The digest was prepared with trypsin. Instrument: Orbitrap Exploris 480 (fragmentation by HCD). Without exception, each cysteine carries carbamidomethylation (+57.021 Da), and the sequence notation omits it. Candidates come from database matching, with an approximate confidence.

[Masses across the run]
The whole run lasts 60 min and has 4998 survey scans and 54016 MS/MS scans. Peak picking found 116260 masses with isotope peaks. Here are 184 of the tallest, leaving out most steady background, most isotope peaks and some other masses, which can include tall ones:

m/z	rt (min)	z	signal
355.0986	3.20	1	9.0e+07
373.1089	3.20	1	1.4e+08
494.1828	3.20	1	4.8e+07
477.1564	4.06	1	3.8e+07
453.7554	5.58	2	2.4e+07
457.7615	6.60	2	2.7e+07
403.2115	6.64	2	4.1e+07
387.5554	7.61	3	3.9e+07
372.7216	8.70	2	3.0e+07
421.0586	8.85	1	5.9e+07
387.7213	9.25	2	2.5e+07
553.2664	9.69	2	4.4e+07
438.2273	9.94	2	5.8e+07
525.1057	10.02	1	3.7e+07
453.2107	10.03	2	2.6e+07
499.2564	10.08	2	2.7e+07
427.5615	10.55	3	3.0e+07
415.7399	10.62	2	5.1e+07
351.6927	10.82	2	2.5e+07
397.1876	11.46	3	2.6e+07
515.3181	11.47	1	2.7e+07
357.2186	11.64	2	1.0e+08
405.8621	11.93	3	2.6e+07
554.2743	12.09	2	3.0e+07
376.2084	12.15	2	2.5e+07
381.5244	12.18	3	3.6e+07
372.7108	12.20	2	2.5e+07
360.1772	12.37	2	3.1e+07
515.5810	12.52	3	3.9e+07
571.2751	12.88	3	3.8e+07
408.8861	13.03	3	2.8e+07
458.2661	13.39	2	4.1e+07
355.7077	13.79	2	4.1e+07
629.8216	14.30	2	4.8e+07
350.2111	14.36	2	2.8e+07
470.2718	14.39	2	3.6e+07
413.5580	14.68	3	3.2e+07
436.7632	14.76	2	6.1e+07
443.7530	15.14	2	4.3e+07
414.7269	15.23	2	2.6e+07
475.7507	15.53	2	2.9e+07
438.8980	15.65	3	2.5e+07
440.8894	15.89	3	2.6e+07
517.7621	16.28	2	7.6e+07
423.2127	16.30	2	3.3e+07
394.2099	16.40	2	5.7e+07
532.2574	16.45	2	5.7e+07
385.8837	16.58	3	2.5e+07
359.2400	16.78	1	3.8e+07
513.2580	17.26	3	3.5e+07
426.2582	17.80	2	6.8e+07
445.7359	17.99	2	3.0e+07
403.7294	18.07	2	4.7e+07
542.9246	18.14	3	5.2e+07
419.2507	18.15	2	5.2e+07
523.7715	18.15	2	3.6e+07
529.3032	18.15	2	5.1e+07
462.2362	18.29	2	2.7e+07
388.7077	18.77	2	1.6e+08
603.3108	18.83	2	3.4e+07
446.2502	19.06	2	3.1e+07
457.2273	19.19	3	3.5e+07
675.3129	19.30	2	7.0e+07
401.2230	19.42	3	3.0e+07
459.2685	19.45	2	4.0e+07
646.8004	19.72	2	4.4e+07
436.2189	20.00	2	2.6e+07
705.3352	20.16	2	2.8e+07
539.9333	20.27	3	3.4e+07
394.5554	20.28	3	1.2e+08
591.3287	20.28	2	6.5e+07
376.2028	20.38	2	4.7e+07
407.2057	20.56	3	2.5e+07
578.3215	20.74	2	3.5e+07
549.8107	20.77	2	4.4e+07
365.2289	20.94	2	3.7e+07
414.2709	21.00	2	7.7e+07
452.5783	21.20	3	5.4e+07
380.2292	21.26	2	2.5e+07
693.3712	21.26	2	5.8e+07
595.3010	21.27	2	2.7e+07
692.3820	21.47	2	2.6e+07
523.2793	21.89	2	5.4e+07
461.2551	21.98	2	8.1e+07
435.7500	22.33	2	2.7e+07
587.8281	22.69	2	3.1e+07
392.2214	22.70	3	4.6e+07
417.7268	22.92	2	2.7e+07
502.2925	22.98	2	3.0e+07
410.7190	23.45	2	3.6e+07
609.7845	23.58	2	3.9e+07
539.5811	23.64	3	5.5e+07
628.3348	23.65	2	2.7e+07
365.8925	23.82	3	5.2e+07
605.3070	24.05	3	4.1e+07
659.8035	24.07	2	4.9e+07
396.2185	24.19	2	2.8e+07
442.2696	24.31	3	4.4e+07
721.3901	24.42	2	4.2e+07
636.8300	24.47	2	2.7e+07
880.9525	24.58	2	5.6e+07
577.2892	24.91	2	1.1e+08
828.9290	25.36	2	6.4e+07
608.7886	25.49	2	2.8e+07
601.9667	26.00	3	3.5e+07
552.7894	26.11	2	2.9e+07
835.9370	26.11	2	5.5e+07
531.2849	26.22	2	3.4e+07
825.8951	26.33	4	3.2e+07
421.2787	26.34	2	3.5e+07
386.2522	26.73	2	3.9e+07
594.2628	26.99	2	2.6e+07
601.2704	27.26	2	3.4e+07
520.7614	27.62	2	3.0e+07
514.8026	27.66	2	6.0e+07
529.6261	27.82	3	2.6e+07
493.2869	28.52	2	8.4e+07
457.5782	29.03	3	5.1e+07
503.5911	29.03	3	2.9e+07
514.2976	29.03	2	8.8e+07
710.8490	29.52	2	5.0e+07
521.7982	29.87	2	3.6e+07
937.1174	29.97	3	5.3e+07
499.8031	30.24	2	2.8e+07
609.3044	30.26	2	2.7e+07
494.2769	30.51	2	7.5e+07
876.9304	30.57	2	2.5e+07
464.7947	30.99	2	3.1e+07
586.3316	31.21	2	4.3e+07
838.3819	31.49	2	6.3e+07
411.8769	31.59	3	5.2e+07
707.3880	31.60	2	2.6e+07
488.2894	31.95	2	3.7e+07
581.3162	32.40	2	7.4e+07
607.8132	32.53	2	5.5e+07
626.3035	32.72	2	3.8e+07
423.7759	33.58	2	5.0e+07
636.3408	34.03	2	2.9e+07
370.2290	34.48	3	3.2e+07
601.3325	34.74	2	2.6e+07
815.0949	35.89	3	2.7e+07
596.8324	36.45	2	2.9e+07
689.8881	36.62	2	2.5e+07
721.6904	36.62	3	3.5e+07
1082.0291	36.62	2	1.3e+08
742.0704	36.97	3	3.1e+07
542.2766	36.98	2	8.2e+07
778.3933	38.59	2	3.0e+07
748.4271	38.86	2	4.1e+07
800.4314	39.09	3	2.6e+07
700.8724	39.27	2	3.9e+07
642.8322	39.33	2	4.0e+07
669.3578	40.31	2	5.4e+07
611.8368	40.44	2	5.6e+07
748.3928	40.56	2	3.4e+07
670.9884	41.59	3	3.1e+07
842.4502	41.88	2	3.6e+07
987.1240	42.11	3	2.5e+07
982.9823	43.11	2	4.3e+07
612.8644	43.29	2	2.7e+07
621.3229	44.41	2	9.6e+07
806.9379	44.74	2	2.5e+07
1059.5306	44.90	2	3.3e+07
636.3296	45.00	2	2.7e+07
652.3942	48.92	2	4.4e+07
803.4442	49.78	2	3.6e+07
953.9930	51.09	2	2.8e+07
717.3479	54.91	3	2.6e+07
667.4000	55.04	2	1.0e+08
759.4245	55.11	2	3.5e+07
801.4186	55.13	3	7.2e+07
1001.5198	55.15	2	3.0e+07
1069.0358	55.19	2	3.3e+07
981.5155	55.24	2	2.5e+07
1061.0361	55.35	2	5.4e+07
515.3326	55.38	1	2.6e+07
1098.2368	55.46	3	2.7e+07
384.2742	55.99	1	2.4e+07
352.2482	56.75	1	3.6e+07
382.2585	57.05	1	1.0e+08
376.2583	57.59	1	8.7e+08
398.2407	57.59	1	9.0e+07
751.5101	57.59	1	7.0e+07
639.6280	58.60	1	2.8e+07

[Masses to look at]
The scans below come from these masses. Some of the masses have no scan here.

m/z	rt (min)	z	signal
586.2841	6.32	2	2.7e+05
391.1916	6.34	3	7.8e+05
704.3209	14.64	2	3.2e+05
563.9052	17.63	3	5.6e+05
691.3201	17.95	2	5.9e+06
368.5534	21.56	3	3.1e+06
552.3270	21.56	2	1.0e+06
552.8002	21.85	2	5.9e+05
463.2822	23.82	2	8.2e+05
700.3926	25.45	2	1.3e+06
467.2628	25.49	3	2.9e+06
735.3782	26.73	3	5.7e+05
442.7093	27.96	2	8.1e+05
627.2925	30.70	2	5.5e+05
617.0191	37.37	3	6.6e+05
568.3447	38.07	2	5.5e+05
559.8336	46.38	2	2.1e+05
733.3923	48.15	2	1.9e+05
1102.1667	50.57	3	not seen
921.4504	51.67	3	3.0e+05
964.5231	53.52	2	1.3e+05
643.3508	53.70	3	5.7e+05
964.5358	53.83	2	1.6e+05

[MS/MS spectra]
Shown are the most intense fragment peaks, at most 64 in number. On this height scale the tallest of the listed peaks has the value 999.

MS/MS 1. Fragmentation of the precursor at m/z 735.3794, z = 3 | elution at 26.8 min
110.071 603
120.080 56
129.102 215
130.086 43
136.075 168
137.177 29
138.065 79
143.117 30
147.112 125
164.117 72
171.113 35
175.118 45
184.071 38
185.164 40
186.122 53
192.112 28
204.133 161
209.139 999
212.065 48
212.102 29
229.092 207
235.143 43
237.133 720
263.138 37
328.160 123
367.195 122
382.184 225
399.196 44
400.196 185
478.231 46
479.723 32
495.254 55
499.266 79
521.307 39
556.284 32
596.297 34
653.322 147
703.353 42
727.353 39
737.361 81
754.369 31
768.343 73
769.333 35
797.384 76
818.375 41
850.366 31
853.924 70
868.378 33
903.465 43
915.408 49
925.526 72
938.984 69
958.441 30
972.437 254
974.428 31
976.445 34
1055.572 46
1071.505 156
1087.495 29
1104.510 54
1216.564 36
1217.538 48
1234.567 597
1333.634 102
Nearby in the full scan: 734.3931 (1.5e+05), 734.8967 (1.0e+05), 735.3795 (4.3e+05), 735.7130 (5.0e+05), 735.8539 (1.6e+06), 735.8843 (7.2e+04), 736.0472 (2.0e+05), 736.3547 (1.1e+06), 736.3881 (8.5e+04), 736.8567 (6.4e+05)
Peptide: NNVAVISGGGSGHEPAHVGFIGK (prob. 90%)
Explained peaks: 110.071 H immonium, 120.080 F immonium, 129.102 y1-H2O+, 130.086 y1-NH3+, 147.112 y1+, 186.122 y2-H2O+, 204.133 y2+, 212.065 b2-NH3+, 229.092 b2+, 328.160 b3+, 399.196 b4+, 521.307 y5+, 797.384 y17++, 853.924 y18++, 903.465 y19++, 925.526 y9+, 938.984 y20++

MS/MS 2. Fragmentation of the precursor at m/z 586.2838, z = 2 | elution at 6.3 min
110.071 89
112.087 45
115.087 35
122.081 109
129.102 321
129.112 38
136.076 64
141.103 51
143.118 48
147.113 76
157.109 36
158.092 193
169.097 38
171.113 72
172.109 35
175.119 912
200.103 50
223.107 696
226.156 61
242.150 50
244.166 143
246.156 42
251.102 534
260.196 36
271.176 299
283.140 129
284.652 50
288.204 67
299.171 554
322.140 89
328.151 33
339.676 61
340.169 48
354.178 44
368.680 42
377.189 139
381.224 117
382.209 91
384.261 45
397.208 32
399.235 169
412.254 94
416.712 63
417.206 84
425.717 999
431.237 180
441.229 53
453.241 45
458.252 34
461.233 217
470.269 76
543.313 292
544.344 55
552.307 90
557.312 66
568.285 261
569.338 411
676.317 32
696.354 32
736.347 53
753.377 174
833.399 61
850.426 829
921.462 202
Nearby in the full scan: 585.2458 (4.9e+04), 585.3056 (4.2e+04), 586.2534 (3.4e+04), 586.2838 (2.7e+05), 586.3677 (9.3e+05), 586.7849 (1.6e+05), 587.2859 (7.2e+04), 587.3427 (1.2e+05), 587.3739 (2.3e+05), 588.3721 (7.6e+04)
Peptide: SYAPGQHGQAR (prob. 99%)
Explained peaks: 110.071 H immonium, 112.087 R-NH3 immonium, 129.112 R immonium, 136.076 Y immonium, 141.103 AP-CO internal, 157.109 y1-H2O+, 158.092 y1-NH3+, 169.097 AP internal, 172.109 QA-CO internal, 175.119 y1+, 200.103 QA internal, 223.107 a2+, 246.156 y2+, 251.102 b2+, 283.140 PGQ internal, 284.652 y5++, 322.140 b3+, 340.169 y6-NH3++, 354.178 APGQ internal, 368.680 y7-NH3++, 377.189 y7++, 417.206 y8-NH3++, 425.717 y8++, 431.237 y4+, 461.233 y9++, 568.285 y5+, 696.354 y6+, 736.347 y7-NH3+, 753.377 y7+, 833.399 y8-NH3+, 850.426 y8+, 921.462 y9+

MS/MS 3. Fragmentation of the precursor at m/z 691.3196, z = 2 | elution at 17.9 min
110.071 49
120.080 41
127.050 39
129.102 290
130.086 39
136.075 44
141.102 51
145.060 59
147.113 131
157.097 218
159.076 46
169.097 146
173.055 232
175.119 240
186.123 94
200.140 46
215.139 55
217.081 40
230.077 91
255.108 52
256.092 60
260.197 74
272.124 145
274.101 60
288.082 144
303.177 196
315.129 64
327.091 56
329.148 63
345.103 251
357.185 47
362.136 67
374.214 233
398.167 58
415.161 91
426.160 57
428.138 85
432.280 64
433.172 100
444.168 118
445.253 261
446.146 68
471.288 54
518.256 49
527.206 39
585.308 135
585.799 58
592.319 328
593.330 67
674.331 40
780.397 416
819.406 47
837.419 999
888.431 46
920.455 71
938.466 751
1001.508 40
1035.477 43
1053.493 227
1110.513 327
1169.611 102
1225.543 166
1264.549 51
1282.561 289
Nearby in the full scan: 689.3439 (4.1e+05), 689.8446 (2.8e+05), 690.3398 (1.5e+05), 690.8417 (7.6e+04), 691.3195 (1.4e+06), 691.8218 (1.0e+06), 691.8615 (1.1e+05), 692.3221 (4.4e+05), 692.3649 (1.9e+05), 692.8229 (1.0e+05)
Peptide: VGDGDTGSTFAAGAR (prob. 99%)
Explained peaks: 120.080 F immonium, 127.050 GS-H2O internal, 129.102 a2+, 145.060 GS internal, 157.097 b2+, 159.076 TG internal, 173.055 GD internal, 175.119 y1+, 217.081 DT internal, 230.077 GDG internal, 256.092 GDT-H2O internal, 272.124 b3+, 274.101 GDT internal, 288.082 DGD internal, 303.177 y3+, 329.148 b4+, 345.103 GDGD internal, 357.185 y4-NH3+, 374.214 y4+, 426.160 b5-H2O+, 444.168 b5+, 445.253 y5+, 527.206 b6-H2O+, 592.319 y6+, 780.397 y8+, 819.406 y9-H2O+, 837.419 y9+, 920.455 y10-H2O+, 938.466 y10+, 1035.477 y11-H2O+, 1053.493 y11+, 1110.513 y12+, 1225.543 y13+, 1264.549 y14-H2O+, 1282.561 y14+

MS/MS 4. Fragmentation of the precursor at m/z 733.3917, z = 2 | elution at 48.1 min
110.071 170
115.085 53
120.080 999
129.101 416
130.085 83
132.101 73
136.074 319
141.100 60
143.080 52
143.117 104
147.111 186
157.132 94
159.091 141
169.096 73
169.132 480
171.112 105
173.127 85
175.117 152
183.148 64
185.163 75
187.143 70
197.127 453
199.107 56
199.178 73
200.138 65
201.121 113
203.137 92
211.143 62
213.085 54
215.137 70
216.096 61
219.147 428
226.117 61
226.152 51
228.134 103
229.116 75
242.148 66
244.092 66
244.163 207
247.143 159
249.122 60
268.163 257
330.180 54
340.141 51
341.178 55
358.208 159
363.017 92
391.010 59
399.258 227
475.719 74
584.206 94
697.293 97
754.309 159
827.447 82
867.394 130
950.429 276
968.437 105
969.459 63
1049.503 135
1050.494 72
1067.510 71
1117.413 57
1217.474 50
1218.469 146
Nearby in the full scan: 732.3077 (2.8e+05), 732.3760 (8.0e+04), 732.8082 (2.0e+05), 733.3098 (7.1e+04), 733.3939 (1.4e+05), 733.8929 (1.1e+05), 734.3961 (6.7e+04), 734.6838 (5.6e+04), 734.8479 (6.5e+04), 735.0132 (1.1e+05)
Peptide: AMHDELGITVPVAL (prob. 99%)
Explained peaks: 110.071 H immonium, 132.101 y1+, 203.137 y2+, 340.141 b3+, 399.258 y4+, 475.719 b9-H2O++, 584.206 b5+, 697.293 b6+, 754.309 b7+, 867.394 b8+, 950.429 b9-H2O+, 968.437 b9+, 1049.503 b10-H2O+, 1067.510 b10+

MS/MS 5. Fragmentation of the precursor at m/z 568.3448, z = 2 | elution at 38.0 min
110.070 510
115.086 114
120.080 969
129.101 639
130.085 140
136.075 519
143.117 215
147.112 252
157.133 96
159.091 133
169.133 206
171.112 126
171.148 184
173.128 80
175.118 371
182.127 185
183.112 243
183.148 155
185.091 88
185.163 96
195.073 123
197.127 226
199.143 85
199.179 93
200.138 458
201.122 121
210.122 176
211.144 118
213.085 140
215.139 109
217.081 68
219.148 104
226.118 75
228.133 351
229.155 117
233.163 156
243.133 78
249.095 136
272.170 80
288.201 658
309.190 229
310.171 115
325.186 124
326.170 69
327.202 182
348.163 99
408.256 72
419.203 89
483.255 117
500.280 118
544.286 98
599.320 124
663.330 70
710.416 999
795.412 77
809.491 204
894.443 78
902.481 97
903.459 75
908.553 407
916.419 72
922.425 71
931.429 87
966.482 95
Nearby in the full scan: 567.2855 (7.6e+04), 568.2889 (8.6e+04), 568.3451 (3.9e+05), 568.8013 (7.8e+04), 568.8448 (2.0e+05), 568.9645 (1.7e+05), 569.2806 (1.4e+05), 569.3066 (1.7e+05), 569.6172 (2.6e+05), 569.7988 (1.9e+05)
Peptide: QVVVPLPDIR (prob. 99%)
Explained peaks: 175.118 y1+, 200.138 a2+, 210.122 b2-H2O+, 228.133 b2+, 288.201 y2+, 309.190 b3-H2O+, 310.171 b3-NH3+, 326.170 LPD internal, 327.202 b3+, 408.256 b4-H2O+, 483.255 y4-NH3+, 500.280 y4+, 710.416 y6+, 809.491 y7+, 908.553 y8+

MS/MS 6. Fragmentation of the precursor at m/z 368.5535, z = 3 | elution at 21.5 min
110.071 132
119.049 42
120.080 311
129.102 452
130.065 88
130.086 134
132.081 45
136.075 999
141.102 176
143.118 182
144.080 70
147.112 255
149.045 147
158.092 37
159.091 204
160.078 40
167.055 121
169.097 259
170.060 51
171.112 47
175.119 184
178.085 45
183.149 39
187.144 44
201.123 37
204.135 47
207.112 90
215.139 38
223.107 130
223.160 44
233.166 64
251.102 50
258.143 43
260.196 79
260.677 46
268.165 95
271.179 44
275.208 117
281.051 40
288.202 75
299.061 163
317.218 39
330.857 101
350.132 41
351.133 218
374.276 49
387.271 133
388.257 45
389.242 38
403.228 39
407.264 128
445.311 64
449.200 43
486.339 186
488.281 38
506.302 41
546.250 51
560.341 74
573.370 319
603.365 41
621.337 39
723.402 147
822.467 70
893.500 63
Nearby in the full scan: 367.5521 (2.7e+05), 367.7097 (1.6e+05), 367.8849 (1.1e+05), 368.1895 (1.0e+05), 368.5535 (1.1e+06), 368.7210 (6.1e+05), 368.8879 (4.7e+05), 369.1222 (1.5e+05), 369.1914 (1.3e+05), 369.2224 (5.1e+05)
Peptide: IPAVYDAVKK (prob. 99%)
Explained peaks: 129.102 y1-H2O+, 130.086 y1-NH3+, 136.075 Y immonium, 147.112 y1+, 183.149 a2+, 223.160 y4++, 268.165 PAV internal, 275.208 y2+, 330.857 y9+++, 350.132 YDA internal, 374.276 y3+, 403.228 y7-NH3++, 445.311 y4+, 449.200 AVYD internal, 560.341 y5+, 723.402 y6+, 822.467 y7+, 893.500 y8+

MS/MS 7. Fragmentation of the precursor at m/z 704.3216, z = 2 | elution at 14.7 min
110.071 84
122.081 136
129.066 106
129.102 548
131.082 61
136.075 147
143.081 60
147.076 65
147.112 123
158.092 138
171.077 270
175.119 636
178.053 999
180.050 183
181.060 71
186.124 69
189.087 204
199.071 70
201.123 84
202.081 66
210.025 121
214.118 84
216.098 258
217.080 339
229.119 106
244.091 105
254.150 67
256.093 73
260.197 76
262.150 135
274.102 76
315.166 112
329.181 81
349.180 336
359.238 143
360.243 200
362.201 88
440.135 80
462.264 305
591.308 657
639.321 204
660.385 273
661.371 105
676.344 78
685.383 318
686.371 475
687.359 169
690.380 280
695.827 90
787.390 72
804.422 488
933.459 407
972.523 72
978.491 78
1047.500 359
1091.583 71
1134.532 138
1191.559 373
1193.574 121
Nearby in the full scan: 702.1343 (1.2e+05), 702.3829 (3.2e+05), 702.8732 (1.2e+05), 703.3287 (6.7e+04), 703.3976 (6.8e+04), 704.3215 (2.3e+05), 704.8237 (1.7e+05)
Peptide: TDGSNENVELSSR (prob. 99%)
Explained peaks: 158.092 y1-NH3+, 175.119 y1+, 186.124 NV-CO internal, 189.087 a2+, 199.071 b2-H2O+, 201.123 LS internal, 202.081 SN internal, 214.118 NV internal, 216.098 NE-CO internal, 217.080 b2+, 229.119 VE internal, 244.091 NE internal, 256.093 b3-H2O+, 262.150 y2+, 274.102 b3+, 349.180 y3+, 462.264 y4+, 591.308 y5+, 690.380 y6+, 787.390 y7-NH3+, 804.422 y7+, 933.459 y8+, 1047.500 y9+, 1134.532 y10+, 1191.559 y11+

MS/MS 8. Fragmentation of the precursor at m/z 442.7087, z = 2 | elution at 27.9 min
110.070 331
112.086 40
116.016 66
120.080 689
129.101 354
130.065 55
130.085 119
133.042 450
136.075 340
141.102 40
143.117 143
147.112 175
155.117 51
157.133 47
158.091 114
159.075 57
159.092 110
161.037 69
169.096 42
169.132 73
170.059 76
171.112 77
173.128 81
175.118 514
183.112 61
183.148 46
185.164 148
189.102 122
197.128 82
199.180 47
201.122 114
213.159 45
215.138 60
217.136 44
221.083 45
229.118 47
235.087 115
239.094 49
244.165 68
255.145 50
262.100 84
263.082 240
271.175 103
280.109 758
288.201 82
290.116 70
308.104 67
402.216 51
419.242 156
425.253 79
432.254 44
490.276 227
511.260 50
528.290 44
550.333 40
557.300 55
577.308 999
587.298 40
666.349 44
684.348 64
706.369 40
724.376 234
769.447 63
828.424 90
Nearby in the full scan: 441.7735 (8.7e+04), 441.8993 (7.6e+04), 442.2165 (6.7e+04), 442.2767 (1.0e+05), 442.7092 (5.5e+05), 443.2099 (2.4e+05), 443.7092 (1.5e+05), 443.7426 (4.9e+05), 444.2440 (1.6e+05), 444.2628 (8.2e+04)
Peptide: CFSAMLR (prob. 99%)
Explained peaks: 112.086 R-NH3 immonium, 120.080 F immonium, 133.042 a1+, 158.091 y1-NH3+, 159.075 SA internal, 175.118 y1+, 271.175 y2-NH3+, 280.109 a2+, 288.201 y2+, 290.116 SAM internal, 308.104 b2+, 402.216 y3-NH3+, 419.242 y3+, 490.276 y4+, 577.308 y5+, 706.369 y6-H2O+, 724.376 y6+

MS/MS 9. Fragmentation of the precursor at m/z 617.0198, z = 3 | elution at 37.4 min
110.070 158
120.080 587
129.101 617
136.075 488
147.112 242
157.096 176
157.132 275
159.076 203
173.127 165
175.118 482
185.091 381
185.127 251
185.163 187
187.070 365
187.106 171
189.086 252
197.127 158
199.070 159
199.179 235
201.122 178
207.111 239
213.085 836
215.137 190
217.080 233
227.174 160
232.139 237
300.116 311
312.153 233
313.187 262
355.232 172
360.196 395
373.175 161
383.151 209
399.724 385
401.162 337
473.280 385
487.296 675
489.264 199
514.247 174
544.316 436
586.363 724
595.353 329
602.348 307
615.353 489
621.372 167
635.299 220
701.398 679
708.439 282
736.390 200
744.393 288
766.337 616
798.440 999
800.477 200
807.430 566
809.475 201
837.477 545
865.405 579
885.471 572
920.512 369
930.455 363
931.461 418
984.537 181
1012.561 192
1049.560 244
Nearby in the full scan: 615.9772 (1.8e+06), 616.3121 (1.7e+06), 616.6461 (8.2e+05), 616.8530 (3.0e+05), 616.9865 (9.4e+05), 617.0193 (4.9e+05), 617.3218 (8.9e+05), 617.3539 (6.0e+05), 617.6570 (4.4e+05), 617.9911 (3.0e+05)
Peptide: LREPVLEPDVVLVQDK (prob. 90%)
Explained peaks: 129.101 y1-H2O+, 147.112 y1+, 489.264 y4+, 595.353 b5+, 602.348 y5+, 708.439 b6+, 800.477 y7+, 837.477 b7+, 1012.561 y9+, 1049.560 b9+
Likely co-fragmented peptide: KYDDLMVVSPDVGGVVR (3+, m/z 616.99): 175.118 y1+, 487.296 y5+, 586.363 y6+, 635.299 b5+, 766.337 b6+, 798.440 y8+, 865.405 b7+, 885.471 y9+, 984.537 y10+

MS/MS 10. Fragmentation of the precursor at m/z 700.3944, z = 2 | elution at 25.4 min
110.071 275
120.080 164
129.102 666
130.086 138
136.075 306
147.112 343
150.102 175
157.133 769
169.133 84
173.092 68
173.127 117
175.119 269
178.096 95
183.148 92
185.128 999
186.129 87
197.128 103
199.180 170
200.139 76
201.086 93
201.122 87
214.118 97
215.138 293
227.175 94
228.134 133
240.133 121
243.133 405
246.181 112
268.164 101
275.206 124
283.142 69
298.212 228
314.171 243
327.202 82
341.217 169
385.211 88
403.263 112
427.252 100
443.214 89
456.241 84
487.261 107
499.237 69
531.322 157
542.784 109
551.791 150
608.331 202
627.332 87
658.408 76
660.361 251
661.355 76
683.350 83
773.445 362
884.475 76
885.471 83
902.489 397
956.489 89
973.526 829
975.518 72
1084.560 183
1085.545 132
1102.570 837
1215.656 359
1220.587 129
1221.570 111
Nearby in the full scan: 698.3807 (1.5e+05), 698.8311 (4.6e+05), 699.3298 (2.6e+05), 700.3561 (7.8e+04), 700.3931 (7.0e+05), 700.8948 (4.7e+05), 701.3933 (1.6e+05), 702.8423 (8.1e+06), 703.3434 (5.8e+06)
Peptide: ALIEAELEQQKK (prob. 99%)
Explained peaks: 129.102 y1-H2O+, 130.086 y1-NH3+, 147.112 y1+, 157.133 a2+, 173.092 EA-CO internal, 185.128 b2+, 186.129 b2+ 13C, 199.180 LI-CO internal, 201.086 EA internal, 215.138 IE-CO internal, 227.175 LI internal, 243.133 IE internal, 275.206 y2+, 298.212 b3+, 314.171 IEA internal, 403.263 y3+, 427.252 b4+, 443.214 IEAE internal, 487.261 y8++, 531.322 y4+, 542.784 y9-H2O++, 551.791 y9++, 608.331 y10++, 627.332 b6+, 660.361 y5+, 773.445 y6+, 884.475 y7-H2O+, 885.471 y7-NH3+, 902.489 y7+, 956.489 y8-NH3+, 973.526 y8+, 1084.560 y9-H2O+, 1085.545 y9-NH3+, 1102.570 y9+, 1215.656 y10+

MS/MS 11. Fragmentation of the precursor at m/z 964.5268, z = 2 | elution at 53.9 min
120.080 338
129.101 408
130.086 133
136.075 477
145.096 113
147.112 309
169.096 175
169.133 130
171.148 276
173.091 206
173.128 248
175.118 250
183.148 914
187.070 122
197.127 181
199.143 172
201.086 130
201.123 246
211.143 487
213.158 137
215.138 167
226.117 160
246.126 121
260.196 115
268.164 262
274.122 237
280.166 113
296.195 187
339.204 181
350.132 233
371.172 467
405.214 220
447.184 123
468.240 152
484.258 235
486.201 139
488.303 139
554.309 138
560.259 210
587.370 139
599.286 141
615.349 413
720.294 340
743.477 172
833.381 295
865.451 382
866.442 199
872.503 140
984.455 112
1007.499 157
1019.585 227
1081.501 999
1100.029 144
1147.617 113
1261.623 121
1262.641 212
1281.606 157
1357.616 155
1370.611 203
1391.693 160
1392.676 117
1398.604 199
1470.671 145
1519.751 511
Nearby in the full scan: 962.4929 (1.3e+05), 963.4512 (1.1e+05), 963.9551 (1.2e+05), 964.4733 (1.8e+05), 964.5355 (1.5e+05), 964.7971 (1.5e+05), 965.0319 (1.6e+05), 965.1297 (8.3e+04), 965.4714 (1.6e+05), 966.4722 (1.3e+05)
Peptide: VVPIGAEDQFEGVVDLIK (prob. 99%)
Explained peaks: 120.080 F immonium, 129.101 y1-H2O+, 130.086 y1-NH3+, 147.112 y1+, 171.148 a2+, 199.143 b2+, 260.196 y2+, 268.164 PIG internal, 296.195 b3+, 468.240 PIGAE internal, 488.303 y4+, 587.370 y5+, 865.451 y16++, 872.503 y8+, 1019.585 y9+, 1147.617 y10+, 1262.641 y11+, 1391.693 y12+, 1519.751 y14+

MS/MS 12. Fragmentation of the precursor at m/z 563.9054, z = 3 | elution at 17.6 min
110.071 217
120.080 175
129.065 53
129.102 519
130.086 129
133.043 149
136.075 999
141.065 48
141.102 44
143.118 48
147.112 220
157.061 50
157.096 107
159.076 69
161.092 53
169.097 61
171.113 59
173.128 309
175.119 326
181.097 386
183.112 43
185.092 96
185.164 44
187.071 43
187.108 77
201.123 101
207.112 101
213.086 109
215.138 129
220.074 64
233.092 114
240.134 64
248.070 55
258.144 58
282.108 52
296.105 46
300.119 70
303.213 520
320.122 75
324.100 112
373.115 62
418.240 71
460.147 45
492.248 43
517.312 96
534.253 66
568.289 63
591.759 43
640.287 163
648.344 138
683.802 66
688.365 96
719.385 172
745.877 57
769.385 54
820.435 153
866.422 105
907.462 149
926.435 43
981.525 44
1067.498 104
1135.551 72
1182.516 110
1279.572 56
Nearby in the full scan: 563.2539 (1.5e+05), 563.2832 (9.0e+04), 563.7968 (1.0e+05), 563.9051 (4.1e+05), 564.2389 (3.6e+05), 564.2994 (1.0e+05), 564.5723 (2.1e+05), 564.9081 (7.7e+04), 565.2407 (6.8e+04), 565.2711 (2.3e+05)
Peptide: YCSPDCSTAMVDKR (prob. 99%)
Explained peaks: 133.043 C(cam) immonium, 136.075 Y immonium, 157.096 SP-CO internal, 175.119 y1+, 185.092 SP internal, 213.086 PD internal, 220.074 CS-CO internal, 248.070 CS internal, 282.108 SPD-H2O internal, 296.105 a2+, 300.119 SPD internal, 303.213 y2+, 324.100 b2+, 373.115 PDC internal, 418.240 y3+, 460.147 CSPD internal, 517.312 y4+, 534.253 y9++, 591.759 y10++, 640.287 y11++, 648.344 y5+, 683.802 y12++, 719.385 y6+, 820.435 y7+, 907.462 y8+, 1067.498 y9+, 1182.516 y10+, 1279.572 y11+

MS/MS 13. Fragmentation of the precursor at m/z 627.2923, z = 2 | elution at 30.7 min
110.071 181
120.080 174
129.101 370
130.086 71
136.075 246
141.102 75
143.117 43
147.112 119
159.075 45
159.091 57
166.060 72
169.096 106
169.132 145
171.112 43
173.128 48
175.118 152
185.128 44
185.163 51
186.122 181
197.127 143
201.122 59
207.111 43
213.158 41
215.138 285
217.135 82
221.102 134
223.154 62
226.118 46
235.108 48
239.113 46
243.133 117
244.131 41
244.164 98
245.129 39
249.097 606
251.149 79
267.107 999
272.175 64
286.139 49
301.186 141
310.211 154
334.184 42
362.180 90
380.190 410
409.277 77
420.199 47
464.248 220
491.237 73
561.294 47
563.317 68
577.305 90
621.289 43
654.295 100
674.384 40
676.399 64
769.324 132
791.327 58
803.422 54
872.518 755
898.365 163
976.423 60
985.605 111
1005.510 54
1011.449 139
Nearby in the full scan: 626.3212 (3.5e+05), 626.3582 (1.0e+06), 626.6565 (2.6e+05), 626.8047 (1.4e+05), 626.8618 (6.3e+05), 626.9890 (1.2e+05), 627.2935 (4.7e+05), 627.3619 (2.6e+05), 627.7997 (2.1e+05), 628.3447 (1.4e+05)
Peptide: EILEDYAGGMR (prob. 99%)
Explained peaks: 136.075 Y immonium, 175.118 y1+, 215.138 a2+, 243.133 b2+, 420.199 y4+, 491.237 y5+, 654.295 y6+, 769.324 y7+, 898.365 y8+, 1011.449 y9+
Likely co-fragmented peptide: EHIPVLVYGPK (2+, m/z 626.36): 147.112 y1+, 244.164 y2+, 267.107 b2+, 301.186 y3+, 380.190 b3+, 464.248 y4+, 563.317 y5+, 676.399 y6+, 872.518 y8+, 985.605 y9+

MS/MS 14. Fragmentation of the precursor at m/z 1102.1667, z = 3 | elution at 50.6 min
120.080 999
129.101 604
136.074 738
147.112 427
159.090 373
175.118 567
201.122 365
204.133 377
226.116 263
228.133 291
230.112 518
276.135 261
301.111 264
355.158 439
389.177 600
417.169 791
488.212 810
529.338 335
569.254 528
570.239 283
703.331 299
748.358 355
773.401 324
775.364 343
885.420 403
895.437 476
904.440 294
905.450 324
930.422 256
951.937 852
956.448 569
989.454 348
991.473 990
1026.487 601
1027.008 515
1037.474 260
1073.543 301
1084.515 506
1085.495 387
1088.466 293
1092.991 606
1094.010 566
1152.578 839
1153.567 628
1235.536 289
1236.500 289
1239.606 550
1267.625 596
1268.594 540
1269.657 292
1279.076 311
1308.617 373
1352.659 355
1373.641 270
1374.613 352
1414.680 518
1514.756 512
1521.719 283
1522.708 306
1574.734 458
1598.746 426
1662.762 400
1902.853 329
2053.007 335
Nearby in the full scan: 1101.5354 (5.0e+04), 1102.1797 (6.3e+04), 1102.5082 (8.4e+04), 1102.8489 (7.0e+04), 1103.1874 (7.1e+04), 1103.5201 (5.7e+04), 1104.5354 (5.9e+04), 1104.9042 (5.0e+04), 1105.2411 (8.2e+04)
Peptide: QTGFAMLCETNPQEVMDLSPVAHCAALEGK (prob. 90%)
Explained peaks: 120.080 F immonium, 129.101 y1-H2O+, 147.112 y1+, 204.133 y2+, 230.112 b2+, 276.135 GFA internal, 355.158 PQE internal, 417.169 b4-NH3+, 488.212 b5-NH3+, 748.358 y7+, 885.420 y8+, 956.448 y9+, 1026.487 y19++, 1152.578 y11+, 1236.500 b11-NH3+, 1239.606 y12+, 1279.076 b23++, 1598.746 y15+

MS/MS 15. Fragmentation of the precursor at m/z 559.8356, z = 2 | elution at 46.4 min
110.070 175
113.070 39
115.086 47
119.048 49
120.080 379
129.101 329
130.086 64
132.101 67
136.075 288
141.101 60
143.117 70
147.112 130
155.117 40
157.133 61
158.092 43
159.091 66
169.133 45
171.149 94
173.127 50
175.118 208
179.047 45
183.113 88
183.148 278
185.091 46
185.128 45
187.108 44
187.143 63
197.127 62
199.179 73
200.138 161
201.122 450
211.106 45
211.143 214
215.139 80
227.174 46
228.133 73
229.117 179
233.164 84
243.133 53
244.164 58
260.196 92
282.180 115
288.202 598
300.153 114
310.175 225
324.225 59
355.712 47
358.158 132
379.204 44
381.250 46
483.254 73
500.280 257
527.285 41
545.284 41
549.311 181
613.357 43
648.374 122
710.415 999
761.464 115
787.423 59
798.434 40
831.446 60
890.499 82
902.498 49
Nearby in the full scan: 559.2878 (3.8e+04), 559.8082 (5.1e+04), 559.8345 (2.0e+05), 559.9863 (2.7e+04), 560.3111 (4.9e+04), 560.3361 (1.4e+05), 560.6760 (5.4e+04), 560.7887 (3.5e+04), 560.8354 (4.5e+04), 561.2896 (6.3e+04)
Relative to scan 5, this peptide measures about 17.02 Da lighter. Shared peaks include that scan's y1+, y2+, y4+ and y6+. Shifted by that mass: scan 5's b3+ to 310.175.
Peptide: [Gln->pyro-Glu]-QVVVPLPDIR (prob. 90%)
Explained peaks: 158.092 y1-NH3+, 175.118 y1+, 183.113 a2+, 211.106 b2+, 282.180 a3+, 288.202 y2+, 310.175 b3+, 355.712 y6++, 483.254 y4-NH3+, 500.280 y4+, 613.357 y5+, 710.415 y6+

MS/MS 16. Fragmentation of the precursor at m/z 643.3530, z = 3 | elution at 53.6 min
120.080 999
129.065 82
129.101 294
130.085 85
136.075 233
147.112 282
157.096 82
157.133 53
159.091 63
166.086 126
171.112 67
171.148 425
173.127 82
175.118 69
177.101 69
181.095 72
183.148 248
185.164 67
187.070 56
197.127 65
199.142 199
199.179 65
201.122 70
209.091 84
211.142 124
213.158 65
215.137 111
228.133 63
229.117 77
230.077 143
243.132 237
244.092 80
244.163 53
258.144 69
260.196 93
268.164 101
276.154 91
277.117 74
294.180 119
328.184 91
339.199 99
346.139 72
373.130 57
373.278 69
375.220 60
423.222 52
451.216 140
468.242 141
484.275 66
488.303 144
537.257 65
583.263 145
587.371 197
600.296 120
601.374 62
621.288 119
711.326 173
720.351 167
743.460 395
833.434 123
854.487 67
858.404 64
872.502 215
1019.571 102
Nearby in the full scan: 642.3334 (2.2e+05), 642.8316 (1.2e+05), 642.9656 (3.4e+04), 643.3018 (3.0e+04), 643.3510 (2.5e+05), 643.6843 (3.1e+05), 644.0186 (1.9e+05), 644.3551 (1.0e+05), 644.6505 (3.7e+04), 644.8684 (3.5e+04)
Same neutral mass as scan 11, at another charge and at about the same time. Shared peaks include that scan's b2+, y1+, y2+, y4+, y5+, y8+ and y9+.
Peptide: VVPIGAEDQFEGVVDLIK (prob. 99%)
Explained peaks: 120.080 F immonium, 129.101 y1-H2O+, 130.085 y1-NH3+, 147.112 y1+, 171.148 a2+, 199.142 b2+, 260.196 y2+, 268.164 PIG internal, 328.184 VDL internal, 339.199 PIGA internal, 373.130 EDQ internal, 373.278 y3+, 468.242 PIGAE internal, 488.303 y4+, 587.371 y5+, 743.460 y7+, 854.487 y8-H2O+, 872.502 y8+, 1019.571 y9+

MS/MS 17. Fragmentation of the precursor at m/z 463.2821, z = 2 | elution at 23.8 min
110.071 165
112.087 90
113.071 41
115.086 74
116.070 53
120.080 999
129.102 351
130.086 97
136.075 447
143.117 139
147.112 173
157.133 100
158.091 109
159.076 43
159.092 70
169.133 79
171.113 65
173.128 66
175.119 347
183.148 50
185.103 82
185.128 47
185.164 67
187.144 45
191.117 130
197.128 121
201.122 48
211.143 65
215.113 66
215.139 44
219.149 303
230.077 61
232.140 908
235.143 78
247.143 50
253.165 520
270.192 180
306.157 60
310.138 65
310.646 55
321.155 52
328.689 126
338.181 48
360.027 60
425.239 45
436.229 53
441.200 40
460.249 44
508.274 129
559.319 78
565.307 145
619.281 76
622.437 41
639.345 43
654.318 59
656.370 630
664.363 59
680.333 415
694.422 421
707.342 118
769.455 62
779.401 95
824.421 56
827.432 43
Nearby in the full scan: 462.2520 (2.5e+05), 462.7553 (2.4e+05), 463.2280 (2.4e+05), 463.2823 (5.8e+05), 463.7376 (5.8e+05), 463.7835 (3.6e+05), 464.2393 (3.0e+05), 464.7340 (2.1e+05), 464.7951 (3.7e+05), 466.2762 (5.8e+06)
Peptide: IRPVIDGR (prob. 99%)
Explained peaks: 112.087 R-NH3 immonium, 158.091 y1-NH3+, 175.119 y1+, 215.113 y2-NH3+, 232.140 y2+, 253.165 b2-NH3+, 270.192 b2+, 328.689 y6++, 425.239 PVID internal, 460.249 y4+, 559.319 y5+, 639.345 y6-NH3+, 656.370 y6+, 694.422 b6+

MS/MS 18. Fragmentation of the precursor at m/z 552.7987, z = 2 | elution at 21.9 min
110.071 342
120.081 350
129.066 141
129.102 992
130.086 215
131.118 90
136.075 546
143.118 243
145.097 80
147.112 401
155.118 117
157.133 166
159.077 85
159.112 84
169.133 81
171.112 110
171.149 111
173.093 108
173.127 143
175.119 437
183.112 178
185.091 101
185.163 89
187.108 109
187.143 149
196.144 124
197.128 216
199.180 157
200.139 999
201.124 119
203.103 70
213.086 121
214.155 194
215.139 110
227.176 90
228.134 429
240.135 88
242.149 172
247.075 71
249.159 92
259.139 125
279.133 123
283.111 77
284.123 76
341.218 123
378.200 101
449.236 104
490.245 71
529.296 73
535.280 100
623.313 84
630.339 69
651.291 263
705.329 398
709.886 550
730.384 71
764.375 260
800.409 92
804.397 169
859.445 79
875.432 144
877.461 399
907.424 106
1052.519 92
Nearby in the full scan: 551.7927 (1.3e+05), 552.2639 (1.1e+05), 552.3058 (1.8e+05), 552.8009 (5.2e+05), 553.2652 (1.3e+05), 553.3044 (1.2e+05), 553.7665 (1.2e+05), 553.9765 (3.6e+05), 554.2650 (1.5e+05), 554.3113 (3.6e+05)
Peptide: QVLTVDTNSK (prob. 90%)
Explained peaks: 129.102 y1-H2O+, 130.086 y1-NH3+, 147.112 y1+, 200.139 a2+, 228.134 b2+, 341.218 b3+, 449.236 y4+, 764.375 y7+, 859.445 y8-H2O+, 877.461 y8+

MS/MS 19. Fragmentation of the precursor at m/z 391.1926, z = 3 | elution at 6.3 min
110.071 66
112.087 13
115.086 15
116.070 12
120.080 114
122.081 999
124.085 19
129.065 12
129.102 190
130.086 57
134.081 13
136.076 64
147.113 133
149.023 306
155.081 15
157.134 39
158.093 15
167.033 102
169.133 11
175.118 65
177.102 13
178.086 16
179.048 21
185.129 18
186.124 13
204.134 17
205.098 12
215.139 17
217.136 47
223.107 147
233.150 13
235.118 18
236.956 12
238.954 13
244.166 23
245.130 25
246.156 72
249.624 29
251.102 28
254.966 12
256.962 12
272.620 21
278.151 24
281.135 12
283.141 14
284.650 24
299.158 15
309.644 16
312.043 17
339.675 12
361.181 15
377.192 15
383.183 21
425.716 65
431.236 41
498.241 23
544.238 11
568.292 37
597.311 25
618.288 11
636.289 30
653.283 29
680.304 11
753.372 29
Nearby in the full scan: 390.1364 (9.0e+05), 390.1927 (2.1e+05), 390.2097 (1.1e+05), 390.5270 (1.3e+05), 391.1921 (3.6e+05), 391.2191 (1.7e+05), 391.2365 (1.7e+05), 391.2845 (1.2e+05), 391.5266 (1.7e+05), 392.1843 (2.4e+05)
Same neutral mass as scan 2, in a different charge state and at about the same time. Shared peaks include scan 2's y1+, y2+, y4+, y5+, y5++, y7+, y7++ and y8++.
Peptide: SYAPGQHGQAR (prob. 99%)
Explained peaks: 110.071 H immonium, 112.087 R-NH3 immonium, 136.076 Y immonium, 158.093 y1-NH3+, 175.118 y1+, 223.107 a2+, 246.156 y2+, 251.102 b2+, 284.650 y5++, 377.192 y7++, 425.716 y8++, 431.236 y4+, 568.292 y5+, 753.372 y7+

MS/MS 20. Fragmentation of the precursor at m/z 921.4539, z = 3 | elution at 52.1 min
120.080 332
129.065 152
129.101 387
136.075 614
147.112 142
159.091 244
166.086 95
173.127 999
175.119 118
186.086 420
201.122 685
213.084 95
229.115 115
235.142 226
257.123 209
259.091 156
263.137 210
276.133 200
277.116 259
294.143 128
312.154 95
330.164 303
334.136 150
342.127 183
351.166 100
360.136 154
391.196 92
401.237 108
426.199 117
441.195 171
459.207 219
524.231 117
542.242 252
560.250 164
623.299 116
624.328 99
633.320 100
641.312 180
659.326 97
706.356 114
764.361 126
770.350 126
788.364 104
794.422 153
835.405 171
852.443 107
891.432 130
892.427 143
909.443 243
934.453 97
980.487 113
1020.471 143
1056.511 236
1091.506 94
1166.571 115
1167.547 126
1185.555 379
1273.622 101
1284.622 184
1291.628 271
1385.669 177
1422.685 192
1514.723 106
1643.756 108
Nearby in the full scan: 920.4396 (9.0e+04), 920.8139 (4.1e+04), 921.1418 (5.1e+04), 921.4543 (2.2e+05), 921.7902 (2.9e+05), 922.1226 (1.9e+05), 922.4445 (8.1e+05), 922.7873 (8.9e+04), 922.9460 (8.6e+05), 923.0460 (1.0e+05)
Peptide: VYYLNFKPEQDQAWQDLAAAYTK (prob. 90%)
Explained peaks: 120.080 F immonium, 129.101 y1-H2O+, 136.075 Y immonium, 147.112 y1+, 159.091 W immonium, 235.142 a2+, 263.137 b2+, 391.196 YLN internal, 426.199 b3+, 624.328 y6+, 633.320 b10-NH3++, 835.405 y8-NH3+, 852.443 y8+, 980.487 y9+, 1166.571 y10+, 1167.547 b20-H2O++
Likely co-fragmented peptide: TVEETVEFDKLMAGQF (2+, m/z 922.44): 166.086 y1+, 201.122 b2+, 294.143 y2+, 330.164 b3+, 351.166 y3+, 459.207 b4+, 560.250 b5+, 788.364 b7+, 794.422 y7+, 909.443 y8+, 1056.511 y9+, 1185.555 y10+, 1284.622 y11+, 1291.628 b11+, 1385.669 y12+, 1643.756 y14+

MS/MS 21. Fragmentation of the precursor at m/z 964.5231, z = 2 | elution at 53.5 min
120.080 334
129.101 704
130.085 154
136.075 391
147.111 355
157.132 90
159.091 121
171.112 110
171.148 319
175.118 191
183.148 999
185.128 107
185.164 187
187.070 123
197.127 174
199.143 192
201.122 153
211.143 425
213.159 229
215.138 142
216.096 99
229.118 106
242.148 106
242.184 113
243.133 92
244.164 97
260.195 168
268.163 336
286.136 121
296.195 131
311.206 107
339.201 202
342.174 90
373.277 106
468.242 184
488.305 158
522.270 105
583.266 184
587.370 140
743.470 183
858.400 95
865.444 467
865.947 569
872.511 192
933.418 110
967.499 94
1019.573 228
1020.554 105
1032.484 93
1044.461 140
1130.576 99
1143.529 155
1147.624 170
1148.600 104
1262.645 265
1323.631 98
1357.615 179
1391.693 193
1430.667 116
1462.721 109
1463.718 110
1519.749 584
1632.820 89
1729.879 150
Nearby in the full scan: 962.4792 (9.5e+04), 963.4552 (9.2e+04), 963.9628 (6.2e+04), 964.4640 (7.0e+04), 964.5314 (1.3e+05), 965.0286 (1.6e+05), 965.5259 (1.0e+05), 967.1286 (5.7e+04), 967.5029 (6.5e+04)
Same neutral mass as scan 16, in a different charge state and at about the same time. The peaks in common include that scan's y1+, y2+, y3+, y4+, y5+, y7+, y8+ and y9+.
Peptide: VVPIGAEDQFEGVVDLIK (prob. 99%)
Explained peaks: 120.080 F immonium, 129.101 y1-H2O+, 130.085 y1-NH3+, 147.111 y1+, 171.148 a2+, 199.143 b2+, 242.148 IGA internal, 242.184 y2-H2O+, 260.195 y2+, 268.163 PIG internal, 286.136 EGV internal, 296.195 b3+, 339.201 PIGA internal, 373.277 y3+, 468.242 PIGAE internal, 488.305 y4+, 583.266 PIGAED internal, 587.370 y5+, 743.470 y7+, 865.444 y16++, 865.947 y16++ 13C, 872.511 y8+, 1019.573 y9+, 1147.624 y10+, 1262.645 y11+, 1323.631 b13-H2O+, 1391.693 y12+, 1462.721 y13+, 1463.718 y13+ 13C, 1519.749 y14+, 1632.820 y15+, 1729.879 y16+

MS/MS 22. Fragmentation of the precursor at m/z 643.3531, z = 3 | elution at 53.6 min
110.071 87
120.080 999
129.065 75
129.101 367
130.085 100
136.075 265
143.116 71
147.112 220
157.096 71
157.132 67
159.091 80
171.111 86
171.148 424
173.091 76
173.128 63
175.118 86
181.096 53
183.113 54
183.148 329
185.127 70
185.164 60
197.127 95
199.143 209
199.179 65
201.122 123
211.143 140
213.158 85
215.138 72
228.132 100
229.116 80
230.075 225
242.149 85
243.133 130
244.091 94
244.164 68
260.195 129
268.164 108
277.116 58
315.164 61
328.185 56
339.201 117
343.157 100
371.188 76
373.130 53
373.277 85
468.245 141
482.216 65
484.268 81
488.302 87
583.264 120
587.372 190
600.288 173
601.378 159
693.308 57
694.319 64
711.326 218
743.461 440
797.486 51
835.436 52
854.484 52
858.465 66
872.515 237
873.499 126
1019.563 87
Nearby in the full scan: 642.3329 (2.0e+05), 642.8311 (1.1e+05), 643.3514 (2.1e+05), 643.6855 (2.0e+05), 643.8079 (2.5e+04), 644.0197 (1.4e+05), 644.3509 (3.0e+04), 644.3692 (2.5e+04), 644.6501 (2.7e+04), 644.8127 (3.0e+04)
The same precursor as scan 16 and at about the same time. Recurring here: that scan's b2+, y1+, y2+, y3+, y4+, y5+, y7+ and y9+.
Peptide: VVPIGAEDQFEGVVDLIK (prob. 99%)
Explained peaks: 120.080 F immonium, 129.101 y1-H2O+, 130.085 y1-NH3+, 147.112 y1+, 171.148 a2+, 199.143 b2+, 242.149 IGA internal, 260.195 y2+, 268.164 PIG internal, 328.185 VDL internal, 339.201 PIGA internal, 371.188 IGAE internal, 373.130 EDQ internal, 373.277 y3+, 468.245 PIGAE internal, 488.302 y4+, 583.264 PIGAED internal, 587.372 y5+, 743.461 y7+, 854.484 y8-H2O+, 1019.563 y9+

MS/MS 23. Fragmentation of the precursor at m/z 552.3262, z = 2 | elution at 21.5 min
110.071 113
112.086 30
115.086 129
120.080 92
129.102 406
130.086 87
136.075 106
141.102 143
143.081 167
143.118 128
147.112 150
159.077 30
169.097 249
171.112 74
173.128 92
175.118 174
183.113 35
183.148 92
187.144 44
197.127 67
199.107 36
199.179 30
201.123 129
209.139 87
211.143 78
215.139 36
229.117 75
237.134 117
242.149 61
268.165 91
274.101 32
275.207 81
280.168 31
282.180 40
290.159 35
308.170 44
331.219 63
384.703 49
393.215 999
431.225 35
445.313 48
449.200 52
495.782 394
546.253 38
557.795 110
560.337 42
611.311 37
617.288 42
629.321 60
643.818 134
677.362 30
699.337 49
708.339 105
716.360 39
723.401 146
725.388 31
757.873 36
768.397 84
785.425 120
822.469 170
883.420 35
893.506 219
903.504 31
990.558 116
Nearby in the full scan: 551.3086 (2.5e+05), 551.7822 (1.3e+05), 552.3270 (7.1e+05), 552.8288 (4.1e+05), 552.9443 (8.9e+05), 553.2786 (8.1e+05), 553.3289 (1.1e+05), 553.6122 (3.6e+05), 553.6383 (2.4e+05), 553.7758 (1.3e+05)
Same neutral mass as scan 6, in a different charge state and at about the same time. The peaks in common include that scan's y1+, y2+, y4+, y5+, y6+, y7+ and y8+.
Peptide: IPAVYDAVKK (prob. 99%)
Explained peaks: 129.102 y1-H2O+, 130.086 y1-NH3+, 136.075 Y immonium, 147.112 y1+, 183.148 a2+, 211.143 b2+, 268.165 PAV internal, 275.207 y2+, 282.180 b3+, 431.225 PAVY internal, 445.313 y4+, 449.200 AVYD internal, 495.782 y9++, 546.253 PAVYD internal, 560.337 y5+, 617.288 PAVYDA internal, 723.401 y6+, 822.469 y7+, 893.506 y8+, 990.558 y9+

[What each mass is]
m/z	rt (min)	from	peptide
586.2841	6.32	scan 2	SYAPGQHGQAR
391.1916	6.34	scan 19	SYAPGQHGQAR
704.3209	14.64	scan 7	TDGSNENVELSSR
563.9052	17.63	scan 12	YCSPDCSTAMVDKR
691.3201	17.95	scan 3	VGDGDTGSTFAAGAR
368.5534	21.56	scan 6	IPAVYDAVKK
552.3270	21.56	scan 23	IPAVYDAVKK
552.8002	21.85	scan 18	QVLTVDTNSK
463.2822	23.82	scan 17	IRPVIDGR
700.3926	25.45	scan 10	ALIEAELEQQKK
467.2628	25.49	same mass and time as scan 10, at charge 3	ALIEAELEQQKK
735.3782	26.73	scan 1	NNVAVISGGGSGHEPAHVGFIGK
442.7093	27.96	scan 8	CFSAMLR
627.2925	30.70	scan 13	EILEDYAGGMR
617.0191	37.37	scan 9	LREPVLEPDVVLVQDK
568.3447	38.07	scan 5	QVVVPLPDIR
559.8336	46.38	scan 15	[Gln->pyro-Glu]-QVVVPLPDIR
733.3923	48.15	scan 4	AMHDELGITVPVAL
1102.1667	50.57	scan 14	QTGFAMLCETNPQEVMDLSPVAHCAALEGK
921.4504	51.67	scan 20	VYYLNFKPEQDQAWQDLAAAYTK
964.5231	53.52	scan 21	VVPIGAEDQFEGVVDLIK
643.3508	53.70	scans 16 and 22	VVPIGAEDQFEGVVDLIK
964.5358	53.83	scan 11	VVPIGAEDQFEGVVDLIK